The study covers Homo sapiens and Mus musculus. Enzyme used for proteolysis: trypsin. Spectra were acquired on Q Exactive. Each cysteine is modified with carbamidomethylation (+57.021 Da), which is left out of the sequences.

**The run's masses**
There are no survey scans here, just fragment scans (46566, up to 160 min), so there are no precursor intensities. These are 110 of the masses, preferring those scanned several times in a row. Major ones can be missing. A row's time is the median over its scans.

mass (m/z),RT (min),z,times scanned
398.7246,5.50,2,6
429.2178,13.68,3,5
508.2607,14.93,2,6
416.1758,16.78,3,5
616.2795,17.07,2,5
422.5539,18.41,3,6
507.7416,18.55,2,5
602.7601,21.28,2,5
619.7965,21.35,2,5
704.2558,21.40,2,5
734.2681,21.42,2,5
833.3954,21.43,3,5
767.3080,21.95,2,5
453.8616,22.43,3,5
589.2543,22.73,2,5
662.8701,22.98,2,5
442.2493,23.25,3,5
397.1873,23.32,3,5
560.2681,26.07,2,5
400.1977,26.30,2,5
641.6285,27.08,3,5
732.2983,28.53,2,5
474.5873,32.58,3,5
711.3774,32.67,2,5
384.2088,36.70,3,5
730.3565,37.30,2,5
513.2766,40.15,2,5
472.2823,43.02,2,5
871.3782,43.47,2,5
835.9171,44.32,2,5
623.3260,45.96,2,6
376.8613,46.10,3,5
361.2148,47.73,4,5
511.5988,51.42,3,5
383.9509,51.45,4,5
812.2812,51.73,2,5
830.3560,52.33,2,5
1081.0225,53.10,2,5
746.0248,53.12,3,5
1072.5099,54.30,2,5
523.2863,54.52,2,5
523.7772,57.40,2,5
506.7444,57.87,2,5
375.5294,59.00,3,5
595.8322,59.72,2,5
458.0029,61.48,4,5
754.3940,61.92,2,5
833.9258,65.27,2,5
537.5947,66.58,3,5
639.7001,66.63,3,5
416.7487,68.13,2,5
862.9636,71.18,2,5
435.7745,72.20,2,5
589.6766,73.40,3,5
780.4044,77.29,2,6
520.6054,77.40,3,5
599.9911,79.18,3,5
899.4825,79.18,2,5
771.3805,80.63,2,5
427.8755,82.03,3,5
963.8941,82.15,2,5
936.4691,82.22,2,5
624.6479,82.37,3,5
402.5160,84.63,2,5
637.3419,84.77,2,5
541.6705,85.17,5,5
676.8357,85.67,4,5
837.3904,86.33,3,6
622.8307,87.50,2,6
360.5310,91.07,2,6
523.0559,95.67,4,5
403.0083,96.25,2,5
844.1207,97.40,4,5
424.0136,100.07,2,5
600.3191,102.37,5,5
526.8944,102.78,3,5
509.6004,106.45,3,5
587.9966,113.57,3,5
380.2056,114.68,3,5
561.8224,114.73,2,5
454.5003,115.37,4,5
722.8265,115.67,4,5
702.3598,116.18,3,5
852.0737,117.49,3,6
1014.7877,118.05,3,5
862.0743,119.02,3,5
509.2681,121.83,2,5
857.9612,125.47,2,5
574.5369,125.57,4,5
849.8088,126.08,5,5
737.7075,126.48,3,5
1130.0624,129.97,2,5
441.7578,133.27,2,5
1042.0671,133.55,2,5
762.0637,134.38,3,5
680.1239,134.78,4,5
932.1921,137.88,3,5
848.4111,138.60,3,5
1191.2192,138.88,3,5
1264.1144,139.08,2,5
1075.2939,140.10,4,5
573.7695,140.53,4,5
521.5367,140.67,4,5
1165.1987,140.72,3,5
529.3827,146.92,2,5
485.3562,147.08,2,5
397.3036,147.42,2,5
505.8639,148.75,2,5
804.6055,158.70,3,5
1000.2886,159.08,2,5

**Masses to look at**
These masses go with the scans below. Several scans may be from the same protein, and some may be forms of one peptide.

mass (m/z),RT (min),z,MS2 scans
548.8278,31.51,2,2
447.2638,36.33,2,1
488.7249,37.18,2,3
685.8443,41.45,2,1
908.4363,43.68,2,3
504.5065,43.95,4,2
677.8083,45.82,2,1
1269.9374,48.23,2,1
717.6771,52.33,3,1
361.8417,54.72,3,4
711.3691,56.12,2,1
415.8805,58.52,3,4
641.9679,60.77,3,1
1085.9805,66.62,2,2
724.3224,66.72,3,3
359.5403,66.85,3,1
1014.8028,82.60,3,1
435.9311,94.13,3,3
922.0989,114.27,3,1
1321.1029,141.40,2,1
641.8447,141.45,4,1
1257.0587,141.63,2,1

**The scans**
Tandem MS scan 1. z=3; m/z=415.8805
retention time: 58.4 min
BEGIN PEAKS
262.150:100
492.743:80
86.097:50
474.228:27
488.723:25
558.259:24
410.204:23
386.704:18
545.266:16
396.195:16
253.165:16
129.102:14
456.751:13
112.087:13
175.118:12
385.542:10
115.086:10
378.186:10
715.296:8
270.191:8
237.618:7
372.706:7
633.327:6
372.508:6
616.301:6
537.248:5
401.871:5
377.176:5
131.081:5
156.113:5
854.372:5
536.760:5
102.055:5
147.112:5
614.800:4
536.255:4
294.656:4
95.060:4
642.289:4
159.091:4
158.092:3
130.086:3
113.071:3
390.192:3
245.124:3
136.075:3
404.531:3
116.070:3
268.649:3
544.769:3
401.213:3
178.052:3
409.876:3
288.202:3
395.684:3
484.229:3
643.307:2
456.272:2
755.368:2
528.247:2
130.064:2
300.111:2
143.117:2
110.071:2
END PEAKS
Fragment assignments: 175.118 y1 +R | 262.150 y2 +S | 377.176 y3 +D | 474.228 y4 +P | 237.618 y4++ | 395.684 y6++ +CR | 488.723 y7++ +W | 270.191 b2 +IR | 456.272 b3 +W | 616.301 b4 +C | 386.704 b5++ +R | 492.743 b7++ +PD | 536.255 b8++ +S | 158.092 y1-NH3 | 245.124 y2-NH3 | 558.259 y8-NH3++ | 253.165 b2-NH3 | 755.368 b5-NH3 | 378.186 b5-NH3++ | 484.229 b7-NH3++ | 409.876 prec-H2O+++ | 410.204 prec-NH3+++ | 86.097 Imm-L/I | 112.087 Imm-R-NH3 | 159.091 Imm-W | 536.760 b8++ 13C
Putative peptide: IRWCRPDSR (prob. 99%)
From: Keratin-associated protein 1-5 (KRTAP1-5, Q9BYS1, Homo sapiens) (or a close relative), a common contaminant

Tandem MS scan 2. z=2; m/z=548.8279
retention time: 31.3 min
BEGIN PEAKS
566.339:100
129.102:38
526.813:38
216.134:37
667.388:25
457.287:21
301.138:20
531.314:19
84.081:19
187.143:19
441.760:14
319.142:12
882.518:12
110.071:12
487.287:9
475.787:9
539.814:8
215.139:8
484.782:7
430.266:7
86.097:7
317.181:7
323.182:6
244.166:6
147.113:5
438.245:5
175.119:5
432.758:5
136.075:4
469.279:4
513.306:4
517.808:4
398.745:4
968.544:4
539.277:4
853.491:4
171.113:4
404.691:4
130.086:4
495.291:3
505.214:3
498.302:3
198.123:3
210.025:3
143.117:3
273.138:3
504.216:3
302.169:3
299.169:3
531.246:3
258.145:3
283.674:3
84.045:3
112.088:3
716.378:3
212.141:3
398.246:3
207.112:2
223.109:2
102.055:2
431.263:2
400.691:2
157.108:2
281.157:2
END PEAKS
Fragment assignments: 175.119 y1 +R | 667.388 y5 | 968.544 y8 +STL | 484.782 y8++ | 216.134 b2 +KS | 317.181 b3 +T | 430.266 b4 +L | 157.108 y1-H2O | 198.123 b2-H2O | 299.169 b3-H2O | 302.169 internal STL | 84.045 Imm-E-H2O | 84.081 Imm-K-NH3 | 86.097 Imm-L/I | 102.055 Imm-E | 110.071 Imm-H | 112.088 Imm-R-NH3
Putative peptide: KSTLIIHER (prob. 90%)
From: Zinc finger protein 133 (ZNF133, P52736, Homo sapiens) (or a close relative)

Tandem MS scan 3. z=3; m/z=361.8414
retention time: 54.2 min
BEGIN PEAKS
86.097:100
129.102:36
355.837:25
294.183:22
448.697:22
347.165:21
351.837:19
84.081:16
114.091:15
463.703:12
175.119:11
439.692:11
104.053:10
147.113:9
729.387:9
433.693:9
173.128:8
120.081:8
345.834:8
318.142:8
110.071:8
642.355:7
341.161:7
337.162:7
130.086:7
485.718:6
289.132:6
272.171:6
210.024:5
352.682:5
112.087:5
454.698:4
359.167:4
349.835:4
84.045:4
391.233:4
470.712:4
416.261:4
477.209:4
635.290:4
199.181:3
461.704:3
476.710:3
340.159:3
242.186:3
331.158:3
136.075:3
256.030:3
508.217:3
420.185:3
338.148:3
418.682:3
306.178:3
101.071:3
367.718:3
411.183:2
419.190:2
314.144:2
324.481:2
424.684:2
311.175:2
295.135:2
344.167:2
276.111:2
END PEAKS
Fragment assignments: nothing assigned
Putative peptide: not identified

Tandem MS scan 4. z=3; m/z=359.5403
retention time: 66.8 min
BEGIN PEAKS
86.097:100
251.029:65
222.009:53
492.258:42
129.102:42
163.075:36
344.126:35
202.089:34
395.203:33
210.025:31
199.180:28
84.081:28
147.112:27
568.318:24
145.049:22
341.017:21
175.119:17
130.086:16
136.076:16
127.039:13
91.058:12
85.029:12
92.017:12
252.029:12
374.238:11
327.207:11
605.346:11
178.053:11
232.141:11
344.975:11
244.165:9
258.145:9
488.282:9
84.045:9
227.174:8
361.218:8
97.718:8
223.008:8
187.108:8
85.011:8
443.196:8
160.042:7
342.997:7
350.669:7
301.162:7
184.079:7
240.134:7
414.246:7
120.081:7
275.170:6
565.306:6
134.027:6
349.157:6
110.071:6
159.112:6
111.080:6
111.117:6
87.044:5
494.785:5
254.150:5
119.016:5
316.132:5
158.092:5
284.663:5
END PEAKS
Fragment assignments: 175.119 y1 +R | 232.141 y2 +G | 395.203 y3 +Y | 565.306 y5 +GI | 494.785 y9++ | 301.162 b3 +SGR | 414.246 b4 +I | 568.318 b6 +PG | 284.663 b6++ | 158.092 y1-NH3 | 86.097 Imm-L/I | 136.076 Imm-Y
Putative peptide: SGRIPGIYGR at M+1 (prob. 98%)
From: Structural maintenance of chromosomes protein 4 (SMC4, Q9NTJ3, Homo sapiens)

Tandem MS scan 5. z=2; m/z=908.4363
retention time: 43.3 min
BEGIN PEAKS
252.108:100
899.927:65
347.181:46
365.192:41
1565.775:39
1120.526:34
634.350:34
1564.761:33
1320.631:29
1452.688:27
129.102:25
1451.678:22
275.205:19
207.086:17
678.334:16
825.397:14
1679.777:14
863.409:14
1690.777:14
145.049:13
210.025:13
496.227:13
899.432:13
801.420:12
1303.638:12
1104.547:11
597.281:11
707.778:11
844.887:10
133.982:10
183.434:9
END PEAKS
Fragment assignments: 275.205 y2 +KK | 634.350 y6 | 863.409 y8 +NN(deam) | 1120.526 y10 +EQ | 1320.631 y12 +TV | 1451.678 y13 +M | 1564.761 y14 +L | 252.108 b2 +HN | 365.192 b3 +L | 496.227 b4 +M | 597.281 b5 +T | 825.397 b7 +VE | 129.102 y1-H2O | 347.181 b3-H2O | 678.334 b6-H2O | 899.432 prec-H2O++ | 899.927 prec-NH3++ | 1452.688 y13 13C | 1565.775 y14 13C
Putative peptide: HNLMTVEQNN(deam)GSSQKK (prob. 95%)
From: Serine/threonine-protein kinase PRP4 homolog (PRP4K, Q13523, Homo sapiens)

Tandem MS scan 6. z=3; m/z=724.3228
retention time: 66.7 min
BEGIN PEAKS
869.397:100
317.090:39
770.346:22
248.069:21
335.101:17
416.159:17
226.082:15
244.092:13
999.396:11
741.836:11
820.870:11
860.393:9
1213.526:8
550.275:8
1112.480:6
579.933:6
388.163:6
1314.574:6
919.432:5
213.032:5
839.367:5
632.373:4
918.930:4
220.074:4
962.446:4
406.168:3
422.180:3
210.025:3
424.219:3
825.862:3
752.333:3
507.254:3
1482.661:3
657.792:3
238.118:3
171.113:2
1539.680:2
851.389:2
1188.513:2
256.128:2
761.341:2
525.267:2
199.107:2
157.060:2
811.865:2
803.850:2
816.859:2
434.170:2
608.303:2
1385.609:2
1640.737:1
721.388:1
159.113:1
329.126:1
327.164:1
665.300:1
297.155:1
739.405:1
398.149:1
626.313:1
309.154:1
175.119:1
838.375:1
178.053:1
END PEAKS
Fragment assignments: 175.119 y1 +R | 422.180 y3 +SC | 550.275 y4 +K | 665.300 y5 +D | 752.333 y6 +S | 839.367 y7 +S | 999.396 y8 +C | 1112.480 y9 +I | 1213.526 y10 +T | 1314.574 y11 +T | 657.792 y11++ | 1385.609 y12 +A | 1482.661 y13 +P | 741.836 y13++ | 1539.680 y14 +G | 770.346 y14++ | 1640.737 y15 +T | 820.870 y15++ | 869.397 y16++ +P | 918.930 y17++ +V | 962.446 y18++ +S | 248.069 b2 +SC | 335.101 b3 +S | 434.170 b4 +V | 761.341 y14-H2O++ | 811.865 y15-H2O++ | 860.393 y16-H2O++ | 317.090 b3-H2O | 416.159 b4-H2O | 220.074 a2 | 171.113 internal PT-CO | 199.107 internal PT | 238.118 internal PTG-H2O | 256.128 internal PTG | 327.164 internal TGPA | 424.219 internal PTGPA | 525.267 internal PTGPAT | 919.432 y17++ 13C
Putative peptide: SCSVPTGPATTICSSDKSCR (prob. 99%)
From: Keratin-associated protein 3-2 (KRTAP3-2, Q9BYR7, Homo sapiens) (or a close relative), a common contaminant

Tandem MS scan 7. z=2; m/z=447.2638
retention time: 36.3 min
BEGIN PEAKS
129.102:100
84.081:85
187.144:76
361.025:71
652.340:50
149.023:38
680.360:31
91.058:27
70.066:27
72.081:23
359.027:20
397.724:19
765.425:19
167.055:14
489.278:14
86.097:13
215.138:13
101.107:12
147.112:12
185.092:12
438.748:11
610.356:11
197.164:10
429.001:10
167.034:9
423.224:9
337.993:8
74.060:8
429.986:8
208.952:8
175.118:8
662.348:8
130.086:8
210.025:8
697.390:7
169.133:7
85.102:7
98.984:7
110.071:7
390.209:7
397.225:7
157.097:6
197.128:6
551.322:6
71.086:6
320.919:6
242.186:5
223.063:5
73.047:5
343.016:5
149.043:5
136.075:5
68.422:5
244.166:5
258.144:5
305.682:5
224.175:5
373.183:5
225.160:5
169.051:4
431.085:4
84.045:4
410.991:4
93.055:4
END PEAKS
Fragment assignments: 175.118 y1 +R | 390.209 y4 +TGG | 489.278 y5 +V | 652.340 y6 +Y | 765.425 y7 +L | 242.186 b2 +KL | 373.183 y4-NH3 | 224.175 b2-H2O | 225.160 b2-NH3 | 101.107 a1 | 438.748 prec-NH3++ | 72.081 Imm-V | 74.060 Imm-T | 84.081 Imm-K-NH3 | 86.097 Imm-L/I | 136.075 Imm-Y
Putative peptide: KLYVTGGR (prob. 99%)
From: Kelch-like protein 38 (KLHL38, Q2WGJ6, Homo sapiens)

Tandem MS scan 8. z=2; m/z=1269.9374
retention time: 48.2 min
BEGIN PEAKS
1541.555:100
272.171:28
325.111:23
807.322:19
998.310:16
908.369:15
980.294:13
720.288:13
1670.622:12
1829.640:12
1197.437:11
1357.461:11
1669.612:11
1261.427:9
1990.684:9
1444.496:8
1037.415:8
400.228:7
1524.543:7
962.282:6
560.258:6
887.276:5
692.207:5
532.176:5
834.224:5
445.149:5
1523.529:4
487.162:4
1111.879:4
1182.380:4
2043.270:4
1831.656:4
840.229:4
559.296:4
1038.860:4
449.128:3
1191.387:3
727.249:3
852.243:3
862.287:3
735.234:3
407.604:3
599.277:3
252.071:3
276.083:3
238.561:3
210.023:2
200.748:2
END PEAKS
Fragment assignments: 272.171 y2 +PR | 400.228 y3 +Q | 560.258 y4 +C | 720.288 y5 +C | 807.322 y6 +S | 908.369 y7 +T | 1037.415 y8 +E | 1197.437 y9 +C | 1357.461 y10 +C | 1444.496 y11 +S | 1541.555 y12 +P | 1669.612 y13 +Q | 1829.640 y14 +C | 1038.860 y16++ +SC | 998.310 b9 | 1182.380 b11 +PS | 1523.529 y12-H2O | 1524.543 y12-NH3 | 445.149 b5-H2O | 532.176 b6-H2O | 692.207 b7-H2O | 852.243 b8-H2O | 980.294 b9-H2O | 1261.427 prec-NH3++ | 449.128 internal CCQ | 1670.622 y13 13C
Putative peptide: GTCGSSCCQPSCCETSCCQPR (prob. 99%)
From: Keratin-associated protein 1-5 (KRTAP1-5, Q9BYS1, Homo sapiens) (or a close relative), a common contaminant

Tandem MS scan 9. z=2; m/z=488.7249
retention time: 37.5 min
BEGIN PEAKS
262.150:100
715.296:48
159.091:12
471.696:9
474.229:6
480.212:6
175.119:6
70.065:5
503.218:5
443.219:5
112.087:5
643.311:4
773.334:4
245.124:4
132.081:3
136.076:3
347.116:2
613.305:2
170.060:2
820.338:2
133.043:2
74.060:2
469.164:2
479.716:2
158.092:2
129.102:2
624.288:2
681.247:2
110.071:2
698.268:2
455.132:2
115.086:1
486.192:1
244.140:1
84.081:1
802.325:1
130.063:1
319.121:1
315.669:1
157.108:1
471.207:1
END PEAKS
Compared with scan 1, this peptide measures about 269.18 Da lighter. Recurring here: that scan's y1, y2 and y4. Moved by the same mass: that scan's b4 to 347.116 (b2 here).
Fragment assignments: 175.119 y1 +R | 262.150 y2 +S | 474.229 y4 +PD | 315.669 y5++ +R | 347.116 b2 +WC | 503.218 b3 +R | 715.296 b5 +PD | 802.325 b6 +S | 157.108 y1-H2O | 158.092 y1-NH3 | 244.140 y2-H2O | 245.124 y2-NH3 | 613.305 y5-NH3 | 773.334 y6-NH3 | 486.192 b3-NH3 | 698.268 b5-NH3 | 319.121 a2 | 479.716 prec-H2O++ | 480.212 prec-NH3++ | 70.065 Imm-P | 112.087 Imm-R-NH3 | 133.043 Imm-C(cam) | 159.091 Imm-W
Putative peptide: WCRPDSR (prob. 85%)
From: Keratin-associated protein 1-5 (KRTAP1-5, Q9BYS1, Homo sapiens) (or a close relative), a common contaminant

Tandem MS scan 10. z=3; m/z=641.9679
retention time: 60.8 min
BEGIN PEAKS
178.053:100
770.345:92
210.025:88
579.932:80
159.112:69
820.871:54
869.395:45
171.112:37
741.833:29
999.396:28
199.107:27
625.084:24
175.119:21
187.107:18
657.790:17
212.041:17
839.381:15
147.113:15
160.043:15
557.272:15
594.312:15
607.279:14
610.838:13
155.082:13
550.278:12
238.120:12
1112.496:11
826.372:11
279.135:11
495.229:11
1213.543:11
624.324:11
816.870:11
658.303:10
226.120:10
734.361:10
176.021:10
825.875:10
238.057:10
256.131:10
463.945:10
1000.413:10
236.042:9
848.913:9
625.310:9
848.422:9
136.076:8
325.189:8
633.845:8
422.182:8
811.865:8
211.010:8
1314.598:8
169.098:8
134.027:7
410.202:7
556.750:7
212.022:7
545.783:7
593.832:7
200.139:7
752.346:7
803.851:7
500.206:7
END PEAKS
Relative to scan 6, this peptide measures about 247.06 Da lighter. The peaks in common include that scan's y9, y10, y11, y11++, y13++, y14++, y15++ and y16++. Shifted by that mass: that scan's b4 to 187.107 (b2 here).
Fragment assignments: 175.119 y1 +R | 422.182 y3 +SC | 550.278 y4 +K | 752.346 y6 +SD | 839.381 y7 +S | 999.396 y8 +C | 500.206 y8++ | 1112.496 y9 +I | 556.750 y9++ | 1213.543 y10 +T | 607.279 y10++ | 1314.598 y11 +T | 657.790 y11++ | 741.833 y13++ +PA | 770.345 y14++ +G | 820.871 y15++ +T | 869.395 y16++ +P | 579.932 y16+++ | 187.107 b2 +SV | 811.865 y15-H2O++ | 169.098 b2-H2O | 159.112 a2 | 226.120 internal GPA | 238.120 internal PTG-H2O | 256.131 internal PTG
Putative peptide: SVPTGPATTICSSDKSCR (prob. 99%)
From: Keratin-associated protein 3-2 (KRTAP3-2, Q9BYR7, Homo sapiens) (or a close relative), a common contaminant

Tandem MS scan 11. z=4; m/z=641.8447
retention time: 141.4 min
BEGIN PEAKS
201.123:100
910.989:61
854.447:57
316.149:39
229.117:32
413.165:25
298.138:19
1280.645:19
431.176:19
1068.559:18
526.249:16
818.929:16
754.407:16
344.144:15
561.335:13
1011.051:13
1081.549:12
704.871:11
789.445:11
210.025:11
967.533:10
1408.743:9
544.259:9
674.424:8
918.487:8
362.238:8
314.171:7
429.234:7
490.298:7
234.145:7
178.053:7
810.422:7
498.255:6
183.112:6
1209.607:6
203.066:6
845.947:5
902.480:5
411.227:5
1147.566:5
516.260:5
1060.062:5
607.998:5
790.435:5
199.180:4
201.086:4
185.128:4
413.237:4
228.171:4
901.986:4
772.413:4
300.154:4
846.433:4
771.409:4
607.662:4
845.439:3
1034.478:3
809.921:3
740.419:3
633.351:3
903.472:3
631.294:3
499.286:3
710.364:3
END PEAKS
Fragment assignments: 234.145 y2 +SK | 362.238 y3 +K | 490.298 y4 +Q | 561.335 y5 +A | 674.424 y6 +I | 789.445 y7 +D | 918.487 y8 +E | 1081.549 y9 +Y | 1209.607 y10 +Q | 1280.645 y11 +A | 1408.743 y12 +K | 704.871 y12++ | 754.407 y13++ +V | 818.929 y14++ +E | 854.447 y15++ +A | 910.989 y16++ +I | 607.662 y16+++ | 967.533 y17++ +I | 1011.051 y18++ +S | 1068.559 y19++ +D | 201.123 b2 +SL | 316.149 b3 +D | 429.234 b4 +L | 544.259 b5 +D | 631.294 b6 +S | 772.413 y7-NH3 | 809.921 y14-H2O++ | 810.422 y14-NH3++ | 845.439 y15-H2O++ | 901.986 y16-H2O++ | 902.480 y16-NH3++ | 183.112 b2-H2O | 298.138 b3-H2O | 411.227 b4-H2O | 526.249 b5-H2O | 185.128 internal IA | 201.086 internal AE | 203.066 internal DS | 228.171 internal VK | 229.117 internal LD | 300.154 internal AEV | 314.171 internal IAE | 344.144 internal DLD | 413.237 internal IAEV | 431.176 internal DLDS | 607.998 y16+++ 13C | 845.947 y15-H2O++ 13C
Putative peptide: SLDLDSIIAEVKAQYEDIAQKSK (prob. 99%)
From: Keratin, type II cytoskeletal 1 (KRT1, P04264, Homo sapiens) (or a close relative), a common contaminant

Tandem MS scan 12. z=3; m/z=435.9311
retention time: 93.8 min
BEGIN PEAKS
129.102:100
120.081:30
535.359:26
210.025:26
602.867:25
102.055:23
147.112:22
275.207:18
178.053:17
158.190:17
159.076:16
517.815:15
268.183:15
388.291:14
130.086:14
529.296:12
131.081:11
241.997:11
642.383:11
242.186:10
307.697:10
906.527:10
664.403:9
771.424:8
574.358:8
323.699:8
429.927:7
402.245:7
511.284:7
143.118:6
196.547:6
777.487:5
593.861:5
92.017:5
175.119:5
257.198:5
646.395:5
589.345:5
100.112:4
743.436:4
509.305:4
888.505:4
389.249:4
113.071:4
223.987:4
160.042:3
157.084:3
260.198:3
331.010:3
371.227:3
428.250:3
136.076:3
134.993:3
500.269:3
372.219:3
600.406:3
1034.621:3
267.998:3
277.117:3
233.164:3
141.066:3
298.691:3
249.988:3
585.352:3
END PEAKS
Fragment assignments: 147.112 y1 +K | 275.207 y2 +K | 388.291 y3 +L | 535.359 y4 +F | 268.183 y4++ | 664.403 y5 +E | 777.487 y6 +L | 389.249 y6++ | 906.527 y7 +E | 1034.621 y8 +K | 517.815 y8++ | 574.358 y9++ +L | 602.867 y10++ +G | 402.245 y10+++ | 159.076 b2 +TG | 529.296 b5 +LKE | 642.383 b6 +L | 771.424 b7 +E | 129.102 y1-H2O | 130.086 y1-NH3 | 257.198 y2-H2O | 646.395 y5-H2O | 323.699 y5-H2O++ | 509.305 y8-NH3++ | 593.861 y10-H2O++ | 141.066 b2-H2O | 511.284 b5-H2O | 131.081 a2 | 429.927 prec-H2O+++ | 242.186 internal LK | 277.117 internal EF | 371.227 internal LKE | 428.250 internal GLKE | 500.269 internal KELE | 102.055 Imm-E | 120.081 Imm-F
Putative peptide: TGLKELEFLKK (prob. 99%)
From: Serine/threonine-protein kinase PRP4 homolog (PRP4K, Q13523, Homo sapiens)

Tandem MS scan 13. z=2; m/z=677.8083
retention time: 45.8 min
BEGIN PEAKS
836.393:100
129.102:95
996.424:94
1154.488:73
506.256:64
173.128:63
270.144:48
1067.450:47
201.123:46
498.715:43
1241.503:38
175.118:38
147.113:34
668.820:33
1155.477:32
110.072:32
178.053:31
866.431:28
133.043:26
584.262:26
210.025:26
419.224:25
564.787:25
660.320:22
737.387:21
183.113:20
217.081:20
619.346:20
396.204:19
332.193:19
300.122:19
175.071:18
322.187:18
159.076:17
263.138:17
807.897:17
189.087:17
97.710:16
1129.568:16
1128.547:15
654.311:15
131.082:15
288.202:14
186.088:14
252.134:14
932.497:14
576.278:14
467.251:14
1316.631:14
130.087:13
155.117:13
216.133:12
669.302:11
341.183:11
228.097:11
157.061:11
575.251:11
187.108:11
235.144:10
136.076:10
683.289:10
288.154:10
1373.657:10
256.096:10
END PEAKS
Fragment assignments: 147.113 y1 +K | 332.193 y3 +GQ | 419.224 y4 +S | 506.256 y5 +S | 619.346 y6 +L | 836.393 y8 +CG | 996.424 y9 +C | 498.715 y9++ | 1067.450 y10 +A | 1154.488 y11 +S | 201.123 b2 +LS | 288.154 b3 +S | 129.102 y1-H2O | 130.087 y1-NH3 | 183.113 b2-H2O | 270.144 b3-H2O | 341.183 b4-H2O | 173.128 a2 | 131.082 internal SA-CO | 157.061 internal SS-H2O | 159.076 internal SA | 175.071 internal SS | 186.088 internal GQ | 133.043 Imm-C(cam)
Putative peptide: LSSACCGLSSGQK (prob. 99%)
From: Keratin-associated protein 10-3 (KRTAP10-3, P60369, Homo sapiens) (or a close relative), a common contaminant

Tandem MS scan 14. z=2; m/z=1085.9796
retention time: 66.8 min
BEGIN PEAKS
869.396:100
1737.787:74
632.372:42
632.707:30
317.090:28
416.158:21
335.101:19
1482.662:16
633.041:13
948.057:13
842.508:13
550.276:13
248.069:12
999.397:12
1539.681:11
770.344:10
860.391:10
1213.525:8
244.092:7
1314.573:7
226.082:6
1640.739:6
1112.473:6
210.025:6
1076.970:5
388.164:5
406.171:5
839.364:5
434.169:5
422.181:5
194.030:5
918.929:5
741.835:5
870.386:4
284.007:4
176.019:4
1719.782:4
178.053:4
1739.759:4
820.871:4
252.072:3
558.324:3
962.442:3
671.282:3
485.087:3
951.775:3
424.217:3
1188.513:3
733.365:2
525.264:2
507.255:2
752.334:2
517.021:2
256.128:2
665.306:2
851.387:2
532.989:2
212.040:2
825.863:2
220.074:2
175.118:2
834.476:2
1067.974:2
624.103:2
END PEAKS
The same neutral mass as scan 6, at another charge and at about the same time. Shared peaks include that scan's y13++, y14, y14++, y15, y15++, y16++, y17++ and y18++.
Fragment assignments: 175.118 y1 +R | 422.181 y3 +SC | 550.276 y4 +K | 665.306 y5 +D | 752.334 y6 +S | 839.364 y7 +S | 999.397 y8 +C | 1112.473 y9 +I | 1213.525 y10 +T | 1314.573 y11 +T | 1482.662 y13 +PA | 741.835 y13++ | 1539.681 y14 +G | 770.344 y14++ | 1640.739 y15 +T | 820.871 y15++ | 1737.787 y16 +P | 869.396 y16++ | 918.929 y17++ +V | 962.442 y18++ +S | 248.069 b2 +SC | 335.101 b3 +S | 434.169 b4 +V | 1719.782 y16-H2O | 860.391 y16-H2O++ | 317.090 b3-H2O | 416.158 b4-H2O | 671.282 b7-H2O | 220.074 a2 | 406.171 a4 | 1076.970 prec-H2O++ | 256.128 internal PTG | 424.217 internal PTGPA | 525.264 internal PTGPAT
Putative peptide: SCSVPTGPATTICSSDKSCR (prob. 99%)
From: Keratin-associated protein 3-2 (KRTAP3-2, Q9BYR7, Homo sapiens) (or a close relative), a common contaminant

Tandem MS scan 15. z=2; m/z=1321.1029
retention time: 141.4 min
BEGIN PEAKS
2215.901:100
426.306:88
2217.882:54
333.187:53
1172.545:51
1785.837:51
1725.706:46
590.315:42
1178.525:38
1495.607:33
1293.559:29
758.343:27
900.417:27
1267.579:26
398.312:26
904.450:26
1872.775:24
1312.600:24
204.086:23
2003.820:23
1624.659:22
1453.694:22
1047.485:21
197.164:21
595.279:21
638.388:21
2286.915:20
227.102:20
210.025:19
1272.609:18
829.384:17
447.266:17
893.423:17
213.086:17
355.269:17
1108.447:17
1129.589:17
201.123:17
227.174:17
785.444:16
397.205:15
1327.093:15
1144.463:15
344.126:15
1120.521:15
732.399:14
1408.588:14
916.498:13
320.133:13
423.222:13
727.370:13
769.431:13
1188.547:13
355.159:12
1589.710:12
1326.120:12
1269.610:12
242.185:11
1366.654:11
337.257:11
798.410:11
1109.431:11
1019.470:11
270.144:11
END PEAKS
Fragment assignments: 333.187 y3 +SAR | 595.279 y5 +FD | 758.343 y6 +Y | 829.384 y7 +A | 900.417 y8 +A | 1047.485 y9 +F | 1178.525 y10 +M | 1293.559 y11 +D | 1408.588 y12 +D | 1495.607 y13 +S | 1624.659 y14 +E | 1725.706 y15 +T | 1872.775 y16 +F | 2003.820 y17 +M | 2215.901 y19 +PD | 1108.447 y19++ | 2286.915 y20 +A | 242.185 b2 +KL | 355.269 b3 +L | 426.306 b4 +A | 638.388 b6 +PD | 769.431 b7 +M | 916.498 b8 +F | 337.257 b3-H2O | 398.312 a4 | 1312.600 prec-NH3++ | 213.086 internal PD | 227.174 internal LL | 344.126 internal PDM | 397.205 internal LAPD
Putative peptide: KLLAPDMFTESDDMFAAYFDSAR (prob. 50%) or KILAPDMFTESDDMFAAYFDSAR (prob. 50%)
From: Serine/threonine-protein kinase PRP4 homolog (PRP4K, Q13523, Homo sapiens)

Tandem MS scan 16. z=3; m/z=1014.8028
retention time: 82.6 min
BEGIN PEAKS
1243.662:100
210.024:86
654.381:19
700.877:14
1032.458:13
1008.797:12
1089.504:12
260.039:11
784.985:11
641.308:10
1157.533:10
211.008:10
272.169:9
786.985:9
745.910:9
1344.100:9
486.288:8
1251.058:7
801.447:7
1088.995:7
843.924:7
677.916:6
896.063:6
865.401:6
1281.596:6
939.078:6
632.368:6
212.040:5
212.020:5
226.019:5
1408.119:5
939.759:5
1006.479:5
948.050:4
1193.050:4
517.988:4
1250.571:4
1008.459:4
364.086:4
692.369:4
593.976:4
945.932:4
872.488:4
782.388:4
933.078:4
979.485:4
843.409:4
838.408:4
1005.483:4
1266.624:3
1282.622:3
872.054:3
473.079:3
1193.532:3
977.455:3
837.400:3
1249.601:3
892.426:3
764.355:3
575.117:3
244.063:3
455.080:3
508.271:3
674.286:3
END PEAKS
Fragment assignments: 764.355 y15++ | 1032.458 y20++ | 1088.995 y21++ +L | 1157.533 y22++ +H | 1193.050 y23++ +A | 1250.571 y24++ +D | 896.063 y26+++ +GE | 1408.119 y27++ +E | 939.078 y27+++ | 865.401 b8 | 977.455 y9-NH3 | 1008.459 prec-H2O+++ | 1008.797 prec-NH3+++ | 1089.504 y21++ 13C
Putative peptide: LLEGEDAHLSSSQFSSGSQSSRDVTSSSR at M+1 (prob. 80%)
From: Keratin, type I cytoskeletal 14 (KRT14, P02533, Homo sapiens) (or a close relative), a common contaminant, if the peptide is right

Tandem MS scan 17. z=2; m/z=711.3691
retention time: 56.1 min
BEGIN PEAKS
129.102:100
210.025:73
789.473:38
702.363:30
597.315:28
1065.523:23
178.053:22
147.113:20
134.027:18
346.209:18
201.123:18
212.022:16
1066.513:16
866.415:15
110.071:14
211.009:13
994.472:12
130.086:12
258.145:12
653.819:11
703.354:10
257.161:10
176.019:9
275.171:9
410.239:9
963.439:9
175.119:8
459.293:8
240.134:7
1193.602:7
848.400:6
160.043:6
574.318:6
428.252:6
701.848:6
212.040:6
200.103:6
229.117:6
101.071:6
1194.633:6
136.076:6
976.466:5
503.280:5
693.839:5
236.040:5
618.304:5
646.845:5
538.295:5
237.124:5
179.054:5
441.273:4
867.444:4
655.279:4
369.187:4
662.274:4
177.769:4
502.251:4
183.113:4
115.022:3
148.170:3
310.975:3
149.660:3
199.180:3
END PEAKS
Fragment assignments: 147.113 y1 +K | 275.171 y2 +Q | 346.209 y3 +A | 459.293 y4 +I | 574.318 y5 +D | 703.354 y6 +E | 866.415 y7 +Y | 994.472 y8 +Q | 1065.523 y9 +A | 1193.602 y10 +K | 597.315 y10++ | 646.845 y11++ +V | 229.117 b2 +EV | 428.252 b4 +KA | 848.400 b7 +QYE | 963.439 b8 +D | 129.102 y1-H2O | 130.086 y1-NH3 | 257.161 y2-H2O | 258.145 y2-NH3 | 976.466 y8-H2O | 410.239 b4-H2O | 538.295 b5-H2O | 201.123 a2 | 702.363 prec-H2O++ | 101.071 Imm-Q | 136.076 Imm-Y
Putative peptide: EVKAQYEDIAQK (prob. 99%)
From: Keratin, type II cytoskeletal 1 (KRT1, P04264, Homo sapiens) (or a close relative), a common contaminant

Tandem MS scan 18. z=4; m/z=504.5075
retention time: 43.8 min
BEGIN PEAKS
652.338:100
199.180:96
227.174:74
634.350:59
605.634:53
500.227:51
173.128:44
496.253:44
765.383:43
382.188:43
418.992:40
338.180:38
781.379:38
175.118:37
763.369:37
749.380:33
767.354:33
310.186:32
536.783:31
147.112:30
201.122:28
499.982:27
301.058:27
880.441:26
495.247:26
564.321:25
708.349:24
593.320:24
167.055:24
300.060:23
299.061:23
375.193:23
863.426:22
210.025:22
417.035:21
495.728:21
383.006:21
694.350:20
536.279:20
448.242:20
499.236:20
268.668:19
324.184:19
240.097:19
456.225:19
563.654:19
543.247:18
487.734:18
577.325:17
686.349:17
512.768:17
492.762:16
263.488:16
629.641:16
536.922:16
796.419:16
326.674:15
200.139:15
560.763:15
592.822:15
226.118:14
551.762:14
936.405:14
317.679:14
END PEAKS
Relative to scan 5, this peptide measures about 199.14 Da heavier. Shared peaks include that scan's y6 and y8. Shifted by that mass: that scan's b3 to 564.321 (b5 here), b5 to 796.419 (b7 here).
Fragment assignments: 147.112 y1 +K | 577.325 y5 | 634.350 y6 +G | 317.679 y6++ | 749.380 y7 +N(deam) | 375.193 y7++ | 863.426 y8 +N | 496.253 y9++ +Q | 560.763 y10++ +E | 200.139 b2 +AK | 564.321 b5 +HNL | 796.419 b7 +MT | 448.242 b8++ +V | 512.768 b9++ +E | 763.369 b14++ | 487.734 y9-NH3++ | 551.762 y10-H2O++
Putative peptide: AKHNLMTVEQNN(deam)GSSQKK (prob. 99%)
From: Serine/threonine-protein kinase PRP4 homolog (PRP4K, Q13523, Homo sapiens)

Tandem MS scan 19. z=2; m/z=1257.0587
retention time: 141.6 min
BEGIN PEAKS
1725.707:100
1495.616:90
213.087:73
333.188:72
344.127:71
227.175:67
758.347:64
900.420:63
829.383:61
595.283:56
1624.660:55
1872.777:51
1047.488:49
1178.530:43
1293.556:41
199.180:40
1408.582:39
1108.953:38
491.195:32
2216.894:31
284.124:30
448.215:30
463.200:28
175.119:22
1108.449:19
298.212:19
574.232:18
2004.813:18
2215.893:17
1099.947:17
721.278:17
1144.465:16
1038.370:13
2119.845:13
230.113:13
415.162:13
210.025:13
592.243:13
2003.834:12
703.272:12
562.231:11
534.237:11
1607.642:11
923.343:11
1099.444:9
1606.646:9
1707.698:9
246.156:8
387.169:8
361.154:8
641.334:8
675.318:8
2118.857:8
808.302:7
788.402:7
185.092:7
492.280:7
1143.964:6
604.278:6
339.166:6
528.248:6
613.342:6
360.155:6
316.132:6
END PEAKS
Fragment assignments: 175.119 y1 +R | 246.156 y2 +A | 333.188 y3 +S | 448.215 y4 +D | 595.283 y5 +F | 758.347 y6 +Y | 829.383 y7 +A | 900.420 y8 +A | 1047.488 y9 +F | 1178.530 y10 +M | 1293.556 y11 +D | 1408.582 y12 +D | 1495.616 y13 +S | 1624.660 y14 +E | 1725.707 y15 +T | 1872.777 y16 +F | 2118.857 y18 +DM | 2215.893 y19 +P | 1108.449 y19++ | 1143.964 y20++ +A | 227.175 b2 +LL | 298.212 b3 +A | 641.334 b6 +PDM | 788.402 b7 +F | 1606.646 y14-H2O | 1607.642 y14-NH3 | 1707.698 y15-H2O | 1099.444 y19-H2O++ | 1099.947 y19-NH3++ | 492.280 b5-H2O | 199.180 a2 | 613.342 a6 | 185.092 internal PD-CO | 213.087 internal PD | 284.124 internal APD | 344.127 internal PDM | 415.162 internal APDM | 491.195 internal PDMF | 592.243 internal PDMFT | 1108.953 y19++ 13C | 1144.465 y20++ 13C | 2119.845 y18 13C | 2216.894 y19 13C
Putative peptide: LLAPDMFTESDDMFAAYFDSAR (prob. 50%) or ILAPDMFTESDDMFAAYFDSAR (prob. 50%)
From: Serine/threonine-protein kinase PRP4 homolog (PRP4K, Q13523, Homo sapiens)

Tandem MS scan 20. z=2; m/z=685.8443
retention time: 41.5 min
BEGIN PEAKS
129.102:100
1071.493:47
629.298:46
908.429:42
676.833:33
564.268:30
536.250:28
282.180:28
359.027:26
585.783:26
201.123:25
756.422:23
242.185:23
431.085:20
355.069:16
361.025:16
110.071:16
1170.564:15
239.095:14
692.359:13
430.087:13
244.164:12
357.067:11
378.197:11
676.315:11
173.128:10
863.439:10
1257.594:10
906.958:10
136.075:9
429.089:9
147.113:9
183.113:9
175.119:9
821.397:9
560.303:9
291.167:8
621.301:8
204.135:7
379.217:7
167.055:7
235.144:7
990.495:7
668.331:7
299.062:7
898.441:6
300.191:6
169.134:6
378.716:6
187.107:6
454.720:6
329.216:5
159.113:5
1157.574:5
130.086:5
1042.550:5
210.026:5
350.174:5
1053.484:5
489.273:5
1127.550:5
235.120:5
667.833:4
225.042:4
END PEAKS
Fragment assignments: 147.113 y1 +K | 204.135 y2 +G | 291.167 y3 +S | 378.197 y4 +S | 564.268 y6 +GE | 692.359 y7 +K | 821.397 y8 +E | 908.429 y9 +S | 454.720 y9++ | 1071.493 y10 +Y | 536.250 y10++ | 1170.564 y11 +V | 585.783 y11++ | 1257.594 y12 +S | 629.298 y12++ | 201.123 b2 +IS | 300.191 b3 +V | 129.102 y1-H2O | 130.086 y1-NH3 | 187.107 y2-NH3 | 1053.484 y10-H2O | 183.113 b2-H2O | 282.180 b3-H2O | 173.128 a2 | 676.833 prec-H2O++ | 350.174 internal SVY | 136.075 Imm-Y
Putative peptide: ISVYSEKGESSGK (prob. 99%)
From: Large ribosomal subunit protein uL4 (RPL4, P36578, Homo sapiens)

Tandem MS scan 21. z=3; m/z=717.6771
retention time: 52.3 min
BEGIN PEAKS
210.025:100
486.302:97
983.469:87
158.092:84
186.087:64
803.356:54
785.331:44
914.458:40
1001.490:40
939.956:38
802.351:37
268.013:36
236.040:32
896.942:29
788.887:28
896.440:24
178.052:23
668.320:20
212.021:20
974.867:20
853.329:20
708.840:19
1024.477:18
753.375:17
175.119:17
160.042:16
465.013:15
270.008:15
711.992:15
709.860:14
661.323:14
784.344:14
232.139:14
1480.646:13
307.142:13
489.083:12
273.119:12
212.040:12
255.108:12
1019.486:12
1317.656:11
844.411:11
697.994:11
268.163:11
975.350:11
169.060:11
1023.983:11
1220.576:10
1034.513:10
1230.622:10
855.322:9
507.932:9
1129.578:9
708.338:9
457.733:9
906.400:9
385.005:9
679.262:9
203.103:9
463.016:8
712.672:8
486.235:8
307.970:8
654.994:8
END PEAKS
Fragment assignments: 175.119 y1 +R | 486.302 y4 +PLT | 914.458 y8 | 457.733 y8++ | 1001.490 y9 +S | 1129.578 y10 +K | 1230.622 y11 +T | 1317.656 y12 +S | 709.860 y13++ +T | 753.375 y14++ +S | 788.887 y15++ +A | 896.440 y17++ +SQ | 939.956 y18++ +S | 983.469 y19++ +S | 186.087 b2 +NA | 273.119 b3 +S | 844.411 y16-NH3++ | 169.060 b2-NH3 | 255.108 b3-H2O | 158.092 a2 | 896.942 y17++ 13C
Putative peptide: NASSSQASTSTKSPSEDPLTR (prob. 99%)
From: Melanoma-associated antigen B2 (MAGEB2, O15479, Homo sapiens)

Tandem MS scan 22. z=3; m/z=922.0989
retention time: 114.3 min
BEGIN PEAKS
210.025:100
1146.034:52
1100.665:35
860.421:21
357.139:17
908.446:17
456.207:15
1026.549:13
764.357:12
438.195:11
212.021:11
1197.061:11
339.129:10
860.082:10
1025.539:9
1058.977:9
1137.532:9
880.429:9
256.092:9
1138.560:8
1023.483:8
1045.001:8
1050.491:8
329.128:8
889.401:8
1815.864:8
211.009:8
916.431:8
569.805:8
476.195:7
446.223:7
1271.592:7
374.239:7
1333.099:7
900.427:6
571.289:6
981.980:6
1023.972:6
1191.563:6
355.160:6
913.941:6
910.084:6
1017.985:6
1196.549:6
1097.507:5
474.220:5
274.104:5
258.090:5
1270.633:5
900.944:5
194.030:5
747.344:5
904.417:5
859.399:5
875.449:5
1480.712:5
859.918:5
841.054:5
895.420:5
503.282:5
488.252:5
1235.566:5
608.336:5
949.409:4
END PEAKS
Fragment assignments: 374.239 y4 | 503.282 y5 +E | 747.344 y7 +DE | 875.449 y8 +K | 1480.712 y13 | 859.918 y15++ +TH | 1815.864 y16 +P | 908.446 y16++ | 981.980 y17++ +F | 1097.507 y19++ +CA | 1146.034 y20++ +P | 1196.549 y21++ +T | 1333.099 y24++ +N(deam)GT | 474.220 b5 | 949.409 b9 | 1137.532 y20-NH3++ | 355.160 b4-H2O | 456.207 b5-H2O | 446.223 a5 | 916.431 prec-NH3+++ | 256.092 internal N(deam)GT-H2O | 274.104 internal N(deam)GT | 329.128 internal PCA | 476.195 internal PCAF | 1197.061 y21++ 13C
Putative peptide: VN(deam)GTTPCAFPTHYEEALKDEEKAGV (prob. 95%)
From: Melanoma-associated antigen B2 (MAGEB2, O15479, Homo sapiens)

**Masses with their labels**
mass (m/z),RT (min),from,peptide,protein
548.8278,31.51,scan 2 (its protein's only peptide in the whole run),KSTLIIHER,ZNF133 (or a close relative) (rests on one peptide)
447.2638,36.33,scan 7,KLYVTGGR,KLHL38
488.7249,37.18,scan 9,WCRPDSR,"KRTAP1-5 of Homo sapiens (or a close relative), a contaminant"
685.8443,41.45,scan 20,ISVYSEKGESSGK,RPL4
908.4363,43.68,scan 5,HNLMTVEQNN(deam)GSSQKK,PRP4K
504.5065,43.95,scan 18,AKHNLMTVEQNN(deam)GSSQKK,PRP4K
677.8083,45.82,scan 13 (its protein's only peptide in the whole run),LSSACCGLSSGQK,"KRTAP10-3 of Homo sapiens (or a close relative), a contaminant (rests on one peptide)"
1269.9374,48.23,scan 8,GTCGSSCCQPSCCETSCCQPR,"KRTAP1-5 of Homo sapiens (or a close relative), a contaminant"
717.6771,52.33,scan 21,NASSSQASTSTKSPSEDPLTR,MAGEB2
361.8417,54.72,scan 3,not assigned,-
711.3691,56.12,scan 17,EVKAQYEDIAQK,"KRT1 of Homo sapiens (or a close relative), a contaminant"
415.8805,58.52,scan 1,IRWCRPDSR,"KRTAP1-5 of Homo sapiens (or a close relative), a contaminant"
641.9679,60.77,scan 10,SVPTGPATTICSSDKSCR,"KRTAP3-2 of Homo sapiens (or a close relative), a contaminant"
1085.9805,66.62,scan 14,SCSVPTGPATTICSSDKSCR,"KRTAP3-2 of Homo sapiens (or a close relative), a contaminant"
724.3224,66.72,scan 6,SCSVPTGPATTICSSDKSCR,"KRTAP3-2 of Homo sapiens (or a close relative), a contaminant"
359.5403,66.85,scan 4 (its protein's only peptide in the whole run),SGRIPGIYGR at M+1,SMC4 (rests on one peptide)
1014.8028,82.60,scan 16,LLEGEDAHLSSSQFSSGSQSSRDVTSSSR at M+1 (uncertain),"KRT14 of Homo sapiens (or a close relative), a contaminant, if the peptide is right"
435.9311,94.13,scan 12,TGLKELEFLKK,PRP4K
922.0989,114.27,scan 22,VN(deam)GTTPCAFPTHYEEALKDEEKAGV,MAGEB2
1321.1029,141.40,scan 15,KLLAPDMFTESDDMFAAYFDSAR (I or L uncertain),PRP4K
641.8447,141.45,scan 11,SLDLDSIIAEVKAQYEDIAQKSK,"KRT1 of Homo sapiens (or a close relative), a contaminant"
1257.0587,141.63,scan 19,LLAPDMFTESDDMFAAYFDSAR (I or L uncertain),PRP4K

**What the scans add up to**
- Scans 1, 8 and 9: 3 peptides of Keratin-associated protein 1-5 (KRTAP1-5, Q9BYS1, Homo sapiens), a common contaminant. These scans cover residues 18-38 and 116-124 of its 174 residues.
- Scans 5, 12, 15, 18 and 19: 5 peptides of Serine/threonine-protein kinase PRP4 homolog (PRP4K, Q13523, Homo sapiens). These scans cover residues 609-648 and 728-738 of its 1007 residues.
- Scans 6, 10 and 14: 2 peptides of Keratin-associated protein 3-2 (KRTAP3-2, Q9BYR7, Homo sapiens), a common contaminant. These scans cover residues 8-27 of its 98 residues. 1 of the peptides could also come from a close relative.
- Scans 11 and 17: 2 peptides of Keratin, type II cytoskeletal 1 (KRT1, P04264, Homo sapiens), a common contaminant. These scans cover residues 344-366 of its 644 residues. 1 of the peptides could also come from a close relative.
- Scans 21 and 22: 2 peptides of Melanoma-associated antigen B2 (MAGEB2, O15479, Homo sapiens). These scans cover residues 93-113 and 295-319 of its 319 residues.